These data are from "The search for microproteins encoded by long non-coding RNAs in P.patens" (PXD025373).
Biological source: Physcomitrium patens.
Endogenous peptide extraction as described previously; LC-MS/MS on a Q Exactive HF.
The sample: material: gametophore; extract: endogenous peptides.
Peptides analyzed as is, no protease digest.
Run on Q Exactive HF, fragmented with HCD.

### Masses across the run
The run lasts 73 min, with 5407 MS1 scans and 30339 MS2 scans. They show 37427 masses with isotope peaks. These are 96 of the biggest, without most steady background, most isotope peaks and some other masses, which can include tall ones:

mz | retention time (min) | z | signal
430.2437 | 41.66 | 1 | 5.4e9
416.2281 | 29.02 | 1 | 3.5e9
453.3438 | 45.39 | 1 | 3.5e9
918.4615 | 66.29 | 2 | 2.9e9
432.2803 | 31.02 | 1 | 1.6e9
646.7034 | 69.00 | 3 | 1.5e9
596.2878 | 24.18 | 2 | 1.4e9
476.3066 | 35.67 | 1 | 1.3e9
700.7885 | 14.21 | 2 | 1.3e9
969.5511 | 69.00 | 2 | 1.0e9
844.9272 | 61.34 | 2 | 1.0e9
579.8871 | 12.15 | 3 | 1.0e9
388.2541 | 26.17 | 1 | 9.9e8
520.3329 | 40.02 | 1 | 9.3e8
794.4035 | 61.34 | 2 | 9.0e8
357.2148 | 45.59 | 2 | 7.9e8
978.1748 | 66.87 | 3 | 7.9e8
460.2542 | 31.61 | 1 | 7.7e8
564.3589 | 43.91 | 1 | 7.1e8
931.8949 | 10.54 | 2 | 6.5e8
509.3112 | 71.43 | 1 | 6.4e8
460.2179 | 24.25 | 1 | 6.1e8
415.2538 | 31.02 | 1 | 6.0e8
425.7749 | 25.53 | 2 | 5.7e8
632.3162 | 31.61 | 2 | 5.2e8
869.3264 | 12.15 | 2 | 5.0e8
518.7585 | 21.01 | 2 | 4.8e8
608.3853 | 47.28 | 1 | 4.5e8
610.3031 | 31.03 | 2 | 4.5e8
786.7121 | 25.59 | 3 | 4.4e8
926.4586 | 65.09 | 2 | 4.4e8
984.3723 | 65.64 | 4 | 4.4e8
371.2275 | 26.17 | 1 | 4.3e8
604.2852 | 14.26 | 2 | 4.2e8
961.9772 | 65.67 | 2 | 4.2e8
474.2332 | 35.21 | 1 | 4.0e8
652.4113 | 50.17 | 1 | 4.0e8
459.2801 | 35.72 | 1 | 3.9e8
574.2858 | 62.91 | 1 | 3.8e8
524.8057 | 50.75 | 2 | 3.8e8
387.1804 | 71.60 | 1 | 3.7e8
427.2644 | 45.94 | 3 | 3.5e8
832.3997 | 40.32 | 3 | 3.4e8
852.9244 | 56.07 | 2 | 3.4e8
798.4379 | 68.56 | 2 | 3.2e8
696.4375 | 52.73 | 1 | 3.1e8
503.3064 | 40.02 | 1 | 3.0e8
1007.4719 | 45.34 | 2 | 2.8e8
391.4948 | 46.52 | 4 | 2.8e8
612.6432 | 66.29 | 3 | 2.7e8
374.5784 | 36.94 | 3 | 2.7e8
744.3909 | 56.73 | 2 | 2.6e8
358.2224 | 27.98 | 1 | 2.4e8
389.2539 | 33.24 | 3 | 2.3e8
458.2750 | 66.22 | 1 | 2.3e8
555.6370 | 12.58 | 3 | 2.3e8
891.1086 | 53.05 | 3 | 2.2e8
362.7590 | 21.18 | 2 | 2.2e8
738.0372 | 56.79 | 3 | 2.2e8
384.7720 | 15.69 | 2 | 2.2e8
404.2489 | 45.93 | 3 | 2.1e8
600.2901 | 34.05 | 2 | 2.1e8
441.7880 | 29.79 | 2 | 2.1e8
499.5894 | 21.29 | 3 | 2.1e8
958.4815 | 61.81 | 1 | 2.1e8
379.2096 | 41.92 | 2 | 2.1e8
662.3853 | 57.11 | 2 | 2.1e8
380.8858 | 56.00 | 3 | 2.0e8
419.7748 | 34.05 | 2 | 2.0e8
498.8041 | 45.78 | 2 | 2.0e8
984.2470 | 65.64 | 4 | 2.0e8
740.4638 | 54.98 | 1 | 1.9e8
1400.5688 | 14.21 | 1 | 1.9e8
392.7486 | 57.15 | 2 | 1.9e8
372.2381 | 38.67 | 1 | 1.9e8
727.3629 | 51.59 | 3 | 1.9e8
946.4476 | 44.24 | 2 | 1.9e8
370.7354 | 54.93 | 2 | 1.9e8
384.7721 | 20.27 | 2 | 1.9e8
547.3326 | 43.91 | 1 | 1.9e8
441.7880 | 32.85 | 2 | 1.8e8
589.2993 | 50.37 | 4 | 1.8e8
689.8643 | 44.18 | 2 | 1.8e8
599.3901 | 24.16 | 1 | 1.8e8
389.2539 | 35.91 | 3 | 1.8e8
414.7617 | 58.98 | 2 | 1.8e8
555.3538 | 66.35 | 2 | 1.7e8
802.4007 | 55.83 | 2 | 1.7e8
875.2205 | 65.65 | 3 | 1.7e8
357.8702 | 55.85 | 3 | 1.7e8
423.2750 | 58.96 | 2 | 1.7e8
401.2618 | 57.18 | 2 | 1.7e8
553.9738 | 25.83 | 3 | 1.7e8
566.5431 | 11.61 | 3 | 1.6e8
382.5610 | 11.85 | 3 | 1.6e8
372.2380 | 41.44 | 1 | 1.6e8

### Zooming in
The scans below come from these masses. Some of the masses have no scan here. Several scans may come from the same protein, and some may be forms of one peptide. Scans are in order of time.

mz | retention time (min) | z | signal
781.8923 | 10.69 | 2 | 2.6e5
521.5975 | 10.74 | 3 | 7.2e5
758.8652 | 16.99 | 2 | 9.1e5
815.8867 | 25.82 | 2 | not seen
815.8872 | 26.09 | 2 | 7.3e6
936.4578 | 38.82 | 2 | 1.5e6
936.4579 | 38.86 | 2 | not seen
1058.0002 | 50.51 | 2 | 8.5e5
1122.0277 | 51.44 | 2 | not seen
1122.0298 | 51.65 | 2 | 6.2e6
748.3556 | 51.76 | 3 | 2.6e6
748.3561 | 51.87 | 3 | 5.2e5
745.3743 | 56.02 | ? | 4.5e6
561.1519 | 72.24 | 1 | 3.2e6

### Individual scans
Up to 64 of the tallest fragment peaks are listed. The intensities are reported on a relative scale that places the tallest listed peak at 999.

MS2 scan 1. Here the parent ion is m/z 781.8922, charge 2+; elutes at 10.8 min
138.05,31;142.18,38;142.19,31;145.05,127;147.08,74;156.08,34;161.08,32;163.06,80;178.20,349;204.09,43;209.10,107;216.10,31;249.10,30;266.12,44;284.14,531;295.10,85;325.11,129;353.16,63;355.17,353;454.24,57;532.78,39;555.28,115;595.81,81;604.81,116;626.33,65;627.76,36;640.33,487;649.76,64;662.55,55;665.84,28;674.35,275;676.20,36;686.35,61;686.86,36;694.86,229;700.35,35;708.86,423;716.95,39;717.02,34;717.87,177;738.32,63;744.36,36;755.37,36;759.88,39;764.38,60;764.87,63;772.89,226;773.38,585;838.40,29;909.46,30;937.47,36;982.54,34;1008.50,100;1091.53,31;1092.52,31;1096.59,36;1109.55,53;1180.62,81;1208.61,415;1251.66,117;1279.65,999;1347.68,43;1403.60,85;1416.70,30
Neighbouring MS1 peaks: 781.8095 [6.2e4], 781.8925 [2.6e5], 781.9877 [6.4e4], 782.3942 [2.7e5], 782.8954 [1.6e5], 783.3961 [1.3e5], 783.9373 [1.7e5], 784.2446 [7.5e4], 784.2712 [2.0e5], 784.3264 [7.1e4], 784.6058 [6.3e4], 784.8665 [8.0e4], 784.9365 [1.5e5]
Leading candidate: SQHNNTRVATVAHQ
ID confidence: confident, 98%
Source protein: PEBP-like protein (LOC112273979, A0A2K1IR42)
What each peak is:
y1 147.08
y2 284.14
y3 355.17
y4 454.24
y6 626.33
y9 982.54
y10 1096.59
y12 1347.68
y12^2 674.35
b2 216.10
b3 353.16
b7 838.40
b8 937.47
b9 1008.50
b10 1109.55
b11 1208.61
b11^2 604.81
b12 1279.65
b12^2 640.33
b13 1416.70
b13^2 708.86
y2-H2O 266.12
y12-NH3^2 665.84
b10-H2O 1091.53
b10-NH3 1092.52
b11-H2O^2 595.81
b13-NH3^2 700.35
a8 909.46
a11 1180.62
a12 1251.66
parent-H2O^2 772.89
parent-NH3^2 773.38
AH internal 209.10

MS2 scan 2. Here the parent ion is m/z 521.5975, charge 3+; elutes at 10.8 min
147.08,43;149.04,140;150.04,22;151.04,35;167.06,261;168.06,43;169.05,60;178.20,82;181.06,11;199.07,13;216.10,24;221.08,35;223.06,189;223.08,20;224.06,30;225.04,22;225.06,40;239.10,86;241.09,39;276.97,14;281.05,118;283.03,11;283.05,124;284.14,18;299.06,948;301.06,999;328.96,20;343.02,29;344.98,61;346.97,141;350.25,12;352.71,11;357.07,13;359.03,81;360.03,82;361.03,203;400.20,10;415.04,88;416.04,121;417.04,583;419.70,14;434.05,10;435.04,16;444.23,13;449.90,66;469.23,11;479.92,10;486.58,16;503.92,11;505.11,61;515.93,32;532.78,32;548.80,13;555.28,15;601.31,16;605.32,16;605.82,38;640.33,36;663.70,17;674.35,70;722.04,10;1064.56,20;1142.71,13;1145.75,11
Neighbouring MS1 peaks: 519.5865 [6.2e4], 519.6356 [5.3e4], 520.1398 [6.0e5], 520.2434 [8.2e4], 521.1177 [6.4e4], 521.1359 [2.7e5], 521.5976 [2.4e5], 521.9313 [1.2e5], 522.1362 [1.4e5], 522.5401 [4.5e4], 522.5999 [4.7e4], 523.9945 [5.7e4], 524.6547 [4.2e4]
The same neutral mass as scan 1, in a different charge state and at about the same time. The peaks in common include that scan's b2, b12^2, y1, y2 and y12^2.
Leading candidate: SQHNNTRVATVAHQ
ID confidence: probable, 90%
Source protein: PEBP-like protein (LOC112273979, A0A2K1IR42)
What each peak is:
y1 147.08
y2 284.14
y10^2 548.80
y11^2 605.82
y12^2 674.35
y12^3 449.90
b2 216.10
b7^2 419.70
b8^2 469.23
b10^2 555.28
b12^2 640.33
b2-NH3 199.07

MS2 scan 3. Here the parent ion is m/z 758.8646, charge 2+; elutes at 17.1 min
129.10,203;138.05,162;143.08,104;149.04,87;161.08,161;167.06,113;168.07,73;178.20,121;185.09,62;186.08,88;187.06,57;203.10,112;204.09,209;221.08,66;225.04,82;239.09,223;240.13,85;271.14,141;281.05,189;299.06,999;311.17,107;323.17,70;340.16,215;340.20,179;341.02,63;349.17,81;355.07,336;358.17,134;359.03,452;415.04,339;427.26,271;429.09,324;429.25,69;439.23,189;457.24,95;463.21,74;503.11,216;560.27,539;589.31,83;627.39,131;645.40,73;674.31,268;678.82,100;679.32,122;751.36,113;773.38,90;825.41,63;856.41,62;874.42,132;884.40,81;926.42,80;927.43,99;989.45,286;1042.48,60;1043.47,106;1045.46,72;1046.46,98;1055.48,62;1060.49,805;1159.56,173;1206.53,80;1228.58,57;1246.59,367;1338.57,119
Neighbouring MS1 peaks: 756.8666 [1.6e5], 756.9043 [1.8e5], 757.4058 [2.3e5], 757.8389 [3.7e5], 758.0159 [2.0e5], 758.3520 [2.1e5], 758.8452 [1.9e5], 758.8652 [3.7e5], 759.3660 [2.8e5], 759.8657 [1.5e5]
Leading candidate: AAQSVADTVNPNKSD
ID confidence: confident, 99%
Source protein: Uncharacterized protein (PHYPA_028820, A0A2K1IG29)
What each peak is:
y3 349.17
y5 560.27
y6 674.31
y7 773.38
y8 874.42
y9 989.45
y10 1060.49
y11 1159.56
y12 1246.59
b2 143.08
b3 271.14
b4 358.17
b5 457.24
y8-H2O 856.41
y10-H2O 1042.48
y12-H2O 1228.58
y13-H2O^2 678.82
y13-NH3^2 679.32
b4-H2O 340.16
b5-H2O 439.23
b9-H2O 825.41
a5 429.25
VNP internal 311.17
PNK internal 340.20

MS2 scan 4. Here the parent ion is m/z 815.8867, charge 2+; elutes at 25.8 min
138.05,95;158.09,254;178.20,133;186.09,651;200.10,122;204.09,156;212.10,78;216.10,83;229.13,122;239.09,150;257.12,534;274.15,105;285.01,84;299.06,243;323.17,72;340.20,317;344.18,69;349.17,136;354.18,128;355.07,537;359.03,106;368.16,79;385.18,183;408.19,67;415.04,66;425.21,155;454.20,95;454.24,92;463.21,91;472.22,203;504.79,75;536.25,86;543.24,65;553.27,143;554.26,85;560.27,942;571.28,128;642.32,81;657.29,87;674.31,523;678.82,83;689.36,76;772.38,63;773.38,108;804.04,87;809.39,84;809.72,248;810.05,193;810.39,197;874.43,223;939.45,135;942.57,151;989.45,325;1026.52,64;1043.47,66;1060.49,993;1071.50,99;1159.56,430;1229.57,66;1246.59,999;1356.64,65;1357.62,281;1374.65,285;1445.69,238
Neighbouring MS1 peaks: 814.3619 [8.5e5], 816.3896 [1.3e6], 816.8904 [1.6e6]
Relative to scan 3, this peptide measures about 114.04 Da heavier. Recurring here: that scan's y5, y6, y7, y8, y9, y10, y11 and y12. Shifted by that mass: scan 3's b2 to 257.12 (b3 here), b3 to 385.18 (b4 here), b4 to 472.22 (b5 here), b5 to 571.28 (b6 here).
Leading candidate: NAAQSVADTVNPNKSD
ID confidence: confident, 99%
Source protein: Uncharacterized protein (PHYPA_028820, A0A2K1IG29)
What each peak is:
y3 349.17
y4 463.21
y5 560.27
y6 674.31
y7 773.38
y8 874.43
y9 989.45
y10 1060.49
y11 1159.56
y12 1246.59
y13 1374.65
y14 1445.69
b2 186.09
b3 257.12
b4 385.18
b5 472.22
b6 571.28
b7 642.32
b11 1071.50
y5-NH3 543.24
y6-NH3 657.29
y10-NH3 1043.47
y12-NH3 1229.57
y13-H2O 1356.64
y13-NH3 1357.62
y13-H2O^2 678.82
b4-NH3 368.16
b5-H2O 454.20
b6-H2O 553.27
b6-NH3 554.26
b10-H2O 939.45
a2 158.09
a3 229.13
AQ internal 200.10
NP internal 212.10
QS internal 216.10
PNK internal 340.20
VNPN internal 425.21
NPNK internal 454.24

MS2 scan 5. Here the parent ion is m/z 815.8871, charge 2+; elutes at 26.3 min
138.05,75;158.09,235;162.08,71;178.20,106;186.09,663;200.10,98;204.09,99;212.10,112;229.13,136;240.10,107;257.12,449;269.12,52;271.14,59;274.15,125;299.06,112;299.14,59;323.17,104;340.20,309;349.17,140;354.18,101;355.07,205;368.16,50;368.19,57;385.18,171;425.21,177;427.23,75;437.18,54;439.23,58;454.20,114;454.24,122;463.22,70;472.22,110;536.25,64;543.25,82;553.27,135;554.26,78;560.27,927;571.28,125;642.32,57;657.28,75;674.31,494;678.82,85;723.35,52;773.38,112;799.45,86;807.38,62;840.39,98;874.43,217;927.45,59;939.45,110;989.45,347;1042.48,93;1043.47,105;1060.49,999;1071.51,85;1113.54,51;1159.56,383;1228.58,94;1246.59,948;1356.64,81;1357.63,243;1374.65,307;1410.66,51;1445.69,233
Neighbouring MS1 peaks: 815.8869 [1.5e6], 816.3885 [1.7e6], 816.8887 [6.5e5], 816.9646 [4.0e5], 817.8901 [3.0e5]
Same precursor as scan 4 and at about the same time. Shared peaks include scan 4's y7, y8, y9, y10, y11, y12, y13 and y14.
Leading candidate: NAAQSVADTVNPNKSD
ID confidence: confident, 99%
Source protein: Uncharacterized protein (PHYPA_028820, A0A2K1IG29)
What each peak is:
y3 349.17
y4 463.22
y5 560.27
y6 674.31
y7 773.38
y8 874.43
y9 989.45
y10 1060.49
y11 1159.56
y12 1246.59
y13 1374.65
y14 1445.69
y14^2 723.35
b2 186.09
b3 257.12
b4 385.18
b5 472.22
b6 571.28
b7 642.32
b11 1071.51
y5-NH3 543.25
y6-NH3 657.28
y10-H2O 1042.48
y10-NH3 1043.47
y12-H2O 1228.58
y13-H2O 1356.64
y13-NH3 1357.63
y13-H2O^2 678.82
b3-NH3 240.10
b4-NH3 368.16
b5-H2O 454.20
b6-H2O 553.27
b6-NH3 554.26
b9-H2O 840.39
b10-H2O 939.45
a2 158.09
a3 229.13
AQ internal 200.10
NP internal 212.10
AAQ internal 271.14
PNK internal 340.20
VNPN internal 425.21
PNKS internal 427.23
NPNK internal 454.24

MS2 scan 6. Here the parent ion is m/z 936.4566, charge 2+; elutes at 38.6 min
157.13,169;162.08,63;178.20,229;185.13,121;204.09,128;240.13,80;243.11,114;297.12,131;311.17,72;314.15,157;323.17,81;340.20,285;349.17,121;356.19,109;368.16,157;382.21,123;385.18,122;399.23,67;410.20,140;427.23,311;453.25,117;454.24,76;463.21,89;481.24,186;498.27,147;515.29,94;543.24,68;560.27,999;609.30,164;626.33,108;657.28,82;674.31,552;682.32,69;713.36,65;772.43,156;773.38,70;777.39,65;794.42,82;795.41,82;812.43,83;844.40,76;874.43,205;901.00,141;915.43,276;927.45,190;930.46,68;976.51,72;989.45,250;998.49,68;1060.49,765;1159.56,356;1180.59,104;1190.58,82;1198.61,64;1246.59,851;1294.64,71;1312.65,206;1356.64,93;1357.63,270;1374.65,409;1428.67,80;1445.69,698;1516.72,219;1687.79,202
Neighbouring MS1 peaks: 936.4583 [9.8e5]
Compared with scan 5, the neutral mass is about 241.14 Da heavier. Recurring here: scan 5's y7, y8, y9, y10, y11, y12, y13 and y14. Moved by the same mass: scan 5's b2 to 427.23 (b5 here), b3 to 498.27 (b6 here), b4 to 626.33 (b7 here), b5 to 713.36 (b8 here), b6 to 812.43 (b9 here).
Leading candidate: AIGNAAQSVADTVNPNKSD
ID confidence: confident, 99%
Source protein: Uncharacterized protein (PHYPA_028820, A0A2K1IG29)
What each peak is:
y3 349.17
y4 463.21
y5 560.27
y6 674.31
y7 773.38
y8 874.43
y9 989.45
y10 1060.49
y11 1159.56
y12 1246.59
y13 1374.65
y14 1445.69
y15 1516.72
y17 1687.79
y17^2 844.40
b2 185.13
b4 356.19
b5 427.23
b6 498.27
b7 626.33
b8 713.36
b9 812.43
b11 998.49
b13 1198.61
b14 1312.65
y5-NH3 543.24
y6-NH3 657.28
y13-H2O 1356.64
y13-NH3 1357.63
b5-NH3 410.20
b6-NH3 481.24
b7-NH3 609.30
b9-H2O 794.42
b9-NH3 795.41
b13-H2O 1180.59
b14-H2O 1294.64
a2 157.13
a5 399.23
parent-H2O^2 927.45
GNA internal 243.11
VNP internal 311.17
GNAA internal 314.15
PNK internal 340.20
NAAQ internal 385.18
NPNK internal 454.24

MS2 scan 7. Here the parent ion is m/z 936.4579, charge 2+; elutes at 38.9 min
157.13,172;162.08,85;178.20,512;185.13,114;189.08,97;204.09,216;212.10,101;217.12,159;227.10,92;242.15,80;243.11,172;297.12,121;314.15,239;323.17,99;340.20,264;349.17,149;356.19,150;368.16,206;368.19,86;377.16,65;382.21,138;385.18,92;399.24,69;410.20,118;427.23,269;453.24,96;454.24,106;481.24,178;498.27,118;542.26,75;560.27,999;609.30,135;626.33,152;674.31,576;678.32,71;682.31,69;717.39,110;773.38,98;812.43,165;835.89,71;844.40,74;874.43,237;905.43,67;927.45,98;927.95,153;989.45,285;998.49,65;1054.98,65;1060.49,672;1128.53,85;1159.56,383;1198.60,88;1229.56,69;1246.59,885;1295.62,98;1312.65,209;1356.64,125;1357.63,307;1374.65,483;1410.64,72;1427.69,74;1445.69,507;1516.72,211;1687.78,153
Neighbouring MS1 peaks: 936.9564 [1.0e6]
The same precursor as scan 6 and at about the same time. Recurring here: scan 6's y10, y11, y12, y13, y14, y15, y17 and y17^2.
Leading candidate: AIGNAAQSVADTVNPNKSD
ID confidence: confident, 99%
Source protein: Uncharacterized protein (PHYPA_028820, A0A2K1IG29)
What each peak is:
y3 349.17
y5 560.27
y6 674.31
y7 773.38
y8 874.43
y9 989.45
y10 1060.49
y11 1159.56
y12 1246.59
y13 1374.65
y14 1445.69
y15 1516.72
y17 1687.78
y17^2 844.40
b2 185.13
b3 242.15
b4 356.19
b5 427.23
b6 498.27
b7 626.33
b9 812.43
b11 998.49
b13 1198.60
b14 1312.65
y5-H2O 542.26
y12-NH3 1229.56
y13-H2O 1356.64
y13-NH3 1357.63
y17-NH3^2 835.89
b5-NH3 410.20
b6-NH3 481.24
b7-NH3 609.30
b14-NH3 1295.62
a2 157.13
a5 399.24
parent-H2O^2 927.45
parent-NH3^2 927.95
NP internal 212.10
GNA internal 243.11
GNAA internal 314.15
PNK internal 340.20
NAAQ internal 385.18
NPNK internal 454.24

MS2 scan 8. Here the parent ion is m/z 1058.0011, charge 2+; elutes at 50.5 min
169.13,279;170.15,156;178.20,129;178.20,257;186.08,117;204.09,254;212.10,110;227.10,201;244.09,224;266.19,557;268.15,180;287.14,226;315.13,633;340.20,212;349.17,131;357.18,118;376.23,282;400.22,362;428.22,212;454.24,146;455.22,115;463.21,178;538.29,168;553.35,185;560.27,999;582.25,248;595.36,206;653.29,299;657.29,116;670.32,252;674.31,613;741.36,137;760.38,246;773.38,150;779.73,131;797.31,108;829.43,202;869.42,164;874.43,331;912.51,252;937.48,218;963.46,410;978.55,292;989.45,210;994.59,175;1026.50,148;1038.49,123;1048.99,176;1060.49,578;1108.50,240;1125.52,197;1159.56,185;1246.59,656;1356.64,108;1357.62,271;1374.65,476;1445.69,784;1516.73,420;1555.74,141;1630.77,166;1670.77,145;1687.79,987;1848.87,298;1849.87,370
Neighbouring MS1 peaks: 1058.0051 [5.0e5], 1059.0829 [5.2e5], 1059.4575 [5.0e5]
Against scan 7, this peptide measures about 243.09 Da heavier. Recurring here: that scan's y9, y10, y11, y12, y13, y14, y15 and y17. Shifted by that mass: that scan's b2 to 428.22 (b5 here), b5 to 670.32 (b8 here), b6 to 741.36 (b9 here), b7 to 869.42 (b10 here), b14 to 1555.74 (b17 here).
Leading candidate: AGDAIGNAAQSVADTVNPNKSD
ID confidence: confident, 99%
Source protein: Uncharacterized protein (PHYPA_028820, A0A2K1IG29)
What each peak is:
y3 349.17
y5 560.27
y6 674.31
y7 773.38
y8 874.43
y9 989.45
y10 1060.49
y11 1159.56
y12 1246.59
y13 1374.65
y14 1445.69
y15 1516.73
y16 1630.77
y17 1687.79
b3 244.09
b4 315.13
b5 428.22
b8 670.32
b9 741.36
b10 869.42
b17 1555.74
y6-NH3 657.29
y13-H2O 1356.64
y13-NH3 1357.62
y17-NH3 1670.77
b7-NH3 582.25
b8-NH3 653.29
b12-NH3 1038.49
a4 287.14
a5 400.22
parent-H2O^2 1048.99
NP internal 212.10
PNK internal 340.20
GDAI internal 357.18
NPNK internal 454.24

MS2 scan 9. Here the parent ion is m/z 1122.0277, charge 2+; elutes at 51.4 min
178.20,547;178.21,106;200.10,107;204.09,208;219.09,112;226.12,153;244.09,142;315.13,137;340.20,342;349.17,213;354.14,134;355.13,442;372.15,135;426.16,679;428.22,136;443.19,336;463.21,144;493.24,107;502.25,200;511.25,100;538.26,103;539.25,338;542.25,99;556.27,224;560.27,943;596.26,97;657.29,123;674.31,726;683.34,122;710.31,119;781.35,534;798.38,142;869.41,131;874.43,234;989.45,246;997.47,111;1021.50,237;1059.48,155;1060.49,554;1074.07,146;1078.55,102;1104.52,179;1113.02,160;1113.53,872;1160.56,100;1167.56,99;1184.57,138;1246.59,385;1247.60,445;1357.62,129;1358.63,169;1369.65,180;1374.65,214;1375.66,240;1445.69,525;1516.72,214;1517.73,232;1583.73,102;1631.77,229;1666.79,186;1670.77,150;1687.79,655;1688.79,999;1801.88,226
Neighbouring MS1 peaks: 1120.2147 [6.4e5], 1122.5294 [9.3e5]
Against scan 8, this peptide measures about 128.05 Da heavier. The peaks in common include scan 8's y8, y9, y10, y12, y13, y14, y15 and y17. Moved by the same mass: scan 8's b3 to 372.15 (b4 here), b4 to 443.19 (b5 here), b5 to 556.27 (b6 here), b8 to 798.38 (b9 here), b9 to 869.41 (b10 here).
Leading candidate: QAGDAIGNAAQSVADTVNPNKSD
ID confidence: confident, 99%
Source protein: Uncharacterized protein (PHYPA_028820, A0A2K1IG29)
What each peak is:
y3 349.17
y5 560.27
y6 674.31
y8 874.43
y9 989.45
y10 1060.49
y12 1246.59
y13 1374.65
y14 1445.69
y15 1516.72
y17 1687.79
b2 200.10
b4 372.15
b5 443.19
b6 556.27
b9 798.38
b10 869.41
b11 997.47
b15 1369.65
y5-H2O 542.25
y6-NH3 657.29
y13-NH3 1357.62
y17-NH3 1670.77
b4-H2O 354.14
b4-NH3 355.13
b5-NH3 426.16
b6-H2O 538.26
b6-NH3 539.25
b7-NH3 596.26
b8-NH3 710.31
b9-NH3 781.35
parent-H2O^2 1113.02
parent-NH3^2 1113.53
AGD internal 244.09
AGDA internal 315.13
PNK internal 340.20
y12 M+1 1247.60
y13-NH3 M+1 1358.63
y13 M+1 1375.66
y15 M+1 1517.73
y17 M+1 1688.79

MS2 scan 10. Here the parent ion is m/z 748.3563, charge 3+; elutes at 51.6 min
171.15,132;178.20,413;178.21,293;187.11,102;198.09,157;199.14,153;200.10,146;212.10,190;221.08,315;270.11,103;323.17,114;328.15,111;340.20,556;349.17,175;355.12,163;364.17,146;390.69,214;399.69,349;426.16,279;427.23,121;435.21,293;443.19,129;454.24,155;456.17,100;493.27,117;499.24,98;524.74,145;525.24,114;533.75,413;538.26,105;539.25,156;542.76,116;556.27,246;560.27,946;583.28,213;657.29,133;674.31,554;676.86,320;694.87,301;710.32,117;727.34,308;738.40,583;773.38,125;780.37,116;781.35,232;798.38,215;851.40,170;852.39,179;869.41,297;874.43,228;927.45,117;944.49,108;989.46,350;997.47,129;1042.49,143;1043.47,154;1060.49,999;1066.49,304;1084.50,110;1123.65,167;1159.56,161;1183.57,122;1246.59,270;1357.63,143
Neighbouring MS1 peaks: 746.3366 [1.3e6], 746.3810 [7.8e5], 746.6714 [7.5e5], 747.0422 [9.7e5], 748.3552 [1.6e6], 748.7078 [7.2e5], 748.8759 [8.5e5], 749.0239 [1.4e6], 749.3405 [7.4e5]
Same neutral mass as scan 9, in a different charge state and at about the same time. Recurring here: scan 9's b11, y3, y5, y6, y8, y9, y10 and y12.
Leading candidate: QAGDAIGNAAQSVADTVNPNKSD
ID confidence: confident, 99%
Source protein: Uncharacterized protein (PHYPA_028820, A0A2K1IG29)
What each peak is:
y2 221.08
y3 349.17
y5 560.27
y6 674.31
y7 773.38
y8 874.43
y9 989.46
y10 1060.49
y11 1159.56
y12 1246.59
b2 200.10
b5 443.19
b6 556.27
b8 727.34
b9 798.38
b10 869.41
b11 997.47
b12 1084.50
b13 1183.57
y6-NH3 657.29
y10-H2O 1042.49
y10-NH3 1043.47
y13-NH3 1357.63
y19-H2O^2 927.45
b4-NH3 355.12
b5-NH3 426.16
b6-H2O 538.26
b6-NH3 539.25
b9-H2O 780.37
b9-NH3 781.35
b10-H2O 851.40
b10-NH3 852.39
b12-H2O 1066.49
SV internal 187.11
NP internal 212.10
PNK internal 340.20
PNKS internal 427.23
NPNK internal 454.24

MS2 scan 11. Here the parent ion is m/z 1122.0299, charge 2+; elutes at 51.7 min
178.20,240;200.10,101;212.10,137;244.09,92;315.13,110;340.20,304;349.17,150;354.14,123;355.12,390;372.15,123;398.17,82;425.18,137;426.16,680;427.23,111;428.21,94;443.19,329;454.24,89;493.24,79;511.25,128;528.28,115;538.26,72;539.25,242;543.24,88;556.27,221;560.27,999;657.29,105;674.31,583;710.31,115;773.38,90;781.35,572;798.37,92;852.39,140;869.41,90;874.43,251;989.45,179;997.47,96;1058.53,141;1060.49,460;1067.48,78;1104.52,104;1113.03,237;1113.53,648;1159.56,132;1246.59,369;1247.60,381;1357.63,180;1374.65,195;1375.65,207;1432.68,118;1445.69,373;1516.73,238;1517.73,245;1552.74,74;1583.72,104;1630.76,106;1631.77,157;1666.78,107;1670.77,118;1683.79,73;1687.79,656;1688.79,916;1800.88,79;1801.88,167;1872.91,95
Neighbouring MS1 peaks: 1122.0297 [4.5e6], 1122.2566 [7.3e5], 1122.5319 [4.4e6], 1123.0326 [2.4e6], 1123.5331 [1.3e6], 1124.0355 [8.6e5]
Same neutral mass as scan 10, in a different charge state and at about the same time. Shared peaks include scan 10's y5, y6, y7, y8, y9, y10, y11 and y12.
Leading candidate: QAGDAIGNAAQSVADTVNPNKSD
ID confidence: confident, 99%
Source protein: Uncharacterized protein (PHYPA_028820, A0A2K1IG29)
What each peak is:
y3 349.17
y5 560.27
y6 674.31
y7 773.38
y8 874.43
y9 989.45
y10 1060.49
y11 1159.56
y12 1246.59
y13 1374.65
y14 1445.69
y15 1516.73
y16 1630.76
y17 1687.79
y18 1800.88
b2 200.10
b4 372.15
b5 443.19
b6 556.27
b9 798.37
b10 869.41
b11 997.47
b18 1683.79
y5-NH3 543.24
y6-NH3 657.29
y13-NH3 1357.63
y17-NH3 1670.77
b4-H2O 354.14
b4-NH3 355.12
b5-H2O 425.18
b5-NH3 426.16
b6-H2O 538.26
b6-NH3 539.25
b8-NH3 710.31
b9-NH3 781.35
b10-NH3 852.39
b12-NH3 1067.48
b18-NH3 1666.78
a6 528.28
parent-H2O^2 1113.03
parent-NH3^2 1113.53
NP internal 212.10
AGD internal 244.09
AGDA internal 315.13
PNK internal 340.20
PNKS internal 427.23
NPNK internal 454.24
y12 M+1 1247.60
y13 M+1 1375.65
y15 M+1 1517.73
y16 M+1 1631.77
y17 M+1 1688.79
y18 M+1 1801.88

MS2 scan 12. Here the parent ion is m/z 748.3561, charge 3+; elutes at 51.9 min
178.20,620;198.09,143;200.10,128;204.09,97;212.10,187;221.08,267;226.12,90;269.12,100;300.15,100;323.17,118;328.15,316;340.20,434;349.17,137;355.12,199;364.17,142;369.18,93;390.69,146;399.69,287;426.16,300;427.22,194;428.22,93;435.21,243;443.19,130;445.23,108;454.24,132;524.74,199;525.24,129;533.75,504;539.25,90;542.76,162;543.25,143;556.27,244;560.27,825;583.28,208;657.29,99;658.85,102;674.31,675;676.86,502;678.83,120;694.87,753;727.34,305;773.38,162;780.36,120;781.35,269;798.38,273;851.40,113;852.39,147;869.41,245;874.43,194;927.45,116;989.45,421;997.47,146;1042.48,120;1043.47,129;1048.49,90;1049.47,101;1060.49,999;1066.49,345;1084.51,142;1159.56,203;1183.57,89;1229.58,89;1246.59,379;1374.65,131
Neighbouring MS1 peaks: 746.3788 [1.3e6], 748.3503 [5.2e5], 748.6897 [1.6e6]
Same precursor as scan 10 and at about the same time. Shared peaks include scan 10's y5, y6, y7, y8, y9, y10, y11 and y12.
Leading candidate: QAGDAIGNAAQSVADTVNPNKSD
ID confidence: confident, 99%
Source protein: Uncharacterized protein (PHYPA_028820, A0A2K1IG29)
What each peak is:
y2 221.08
y3 349.17
y5 560.27
y6 674.31
y7 773.38
y8 874.43
y9 989.45
y10 1060.49
y11 1159.56
y12 1246.59
y13 1374.65
b2 200.10
b5 443.19
b6 556.27
b8 727.34
b9 798.38
b10 869.41
b11 997.47
b12 1084.51
b13 1183.57
y6-NH3 657.29
y10-H2O 1042.48
y10-NH3 1043.47
y13-H2O^2 678.83
y19-H2O^2 927.45
b4-NH3 355.12
b5-NH3 426.16
b6-NH3 539.25
b9-H2O 780.36
b9-NH3 781.35
b10-H2O 851.40
b10-NH3 852.39
b12-H2O 1066.49
NP internal 212.10
DAI internal 300.15
PNK internal 340.20
NPNK internal 454.24

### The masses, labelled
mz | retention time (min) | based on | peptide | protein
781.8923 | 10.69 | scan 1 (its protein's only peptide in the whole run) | SQHNNTRVATVAHQ | PEBP-like protein (A0A2K1IR42) (rests on one peptide)
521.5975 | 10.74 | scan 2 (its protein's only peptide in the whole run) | SQHNNTRVATVAHQ | PEBP-like protein (A0A2K1IR42) (rests on one peptide)
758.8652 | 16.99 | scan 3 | AAQSVADTVNPNKSD | Uncharacterized protein (A0A2K1IG29)
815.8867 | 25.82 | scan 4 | NAAQSVADTVNPNKSD | Uncharacterized protein (A0A2K1IG29)
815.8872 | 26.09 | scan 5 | NAAQSVADTVNPNKSD | Uncharacterized protein (A0A2K1IG29)
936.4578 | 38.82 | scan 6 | AIGNAAQSVADTVNPNKSD | Uncharacterized protein (A0A2K1IG29)
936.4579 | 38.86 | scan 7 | AIGNAAQSVADTVNPNKSD | Uncharacterized protein (A0A2K1IG29)
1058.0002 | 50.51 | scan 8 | AGDAIGNAAQSVADTVNPNKSD | Uncharacterized protein (A0A2K1IG29)
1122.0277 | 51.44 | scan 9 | QAGDAIGNAAQSVADTVNPNKSD | Uncharacterized protein (A0A2K1IG29)
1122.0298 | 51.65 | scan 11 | QAGDAIGNAAQSVADTVNPNKSD | Uncharacterized protein (A0A2K1IG29)
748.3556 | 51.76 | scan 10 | QAGDAIGNAAQSVADTVNPNKSD | Uncharacterized protein (A0A2K1IG29)
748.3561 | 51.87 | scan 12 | QAGDAIGNAAQSVADTVNPNKSD | Uncharacterized protein (A0A2K1IG29)
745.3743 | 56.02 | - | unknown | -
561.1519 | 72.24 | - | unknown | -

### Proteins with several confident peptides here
- Scans 3, 4, 5, 6, 7, 8, 9, 10, 11 and 12: 5 peptides of Uncharacterized protein (PHYPA_028820, A0A2K1IG29). These scans cover residues 120-142 of its 142 residues.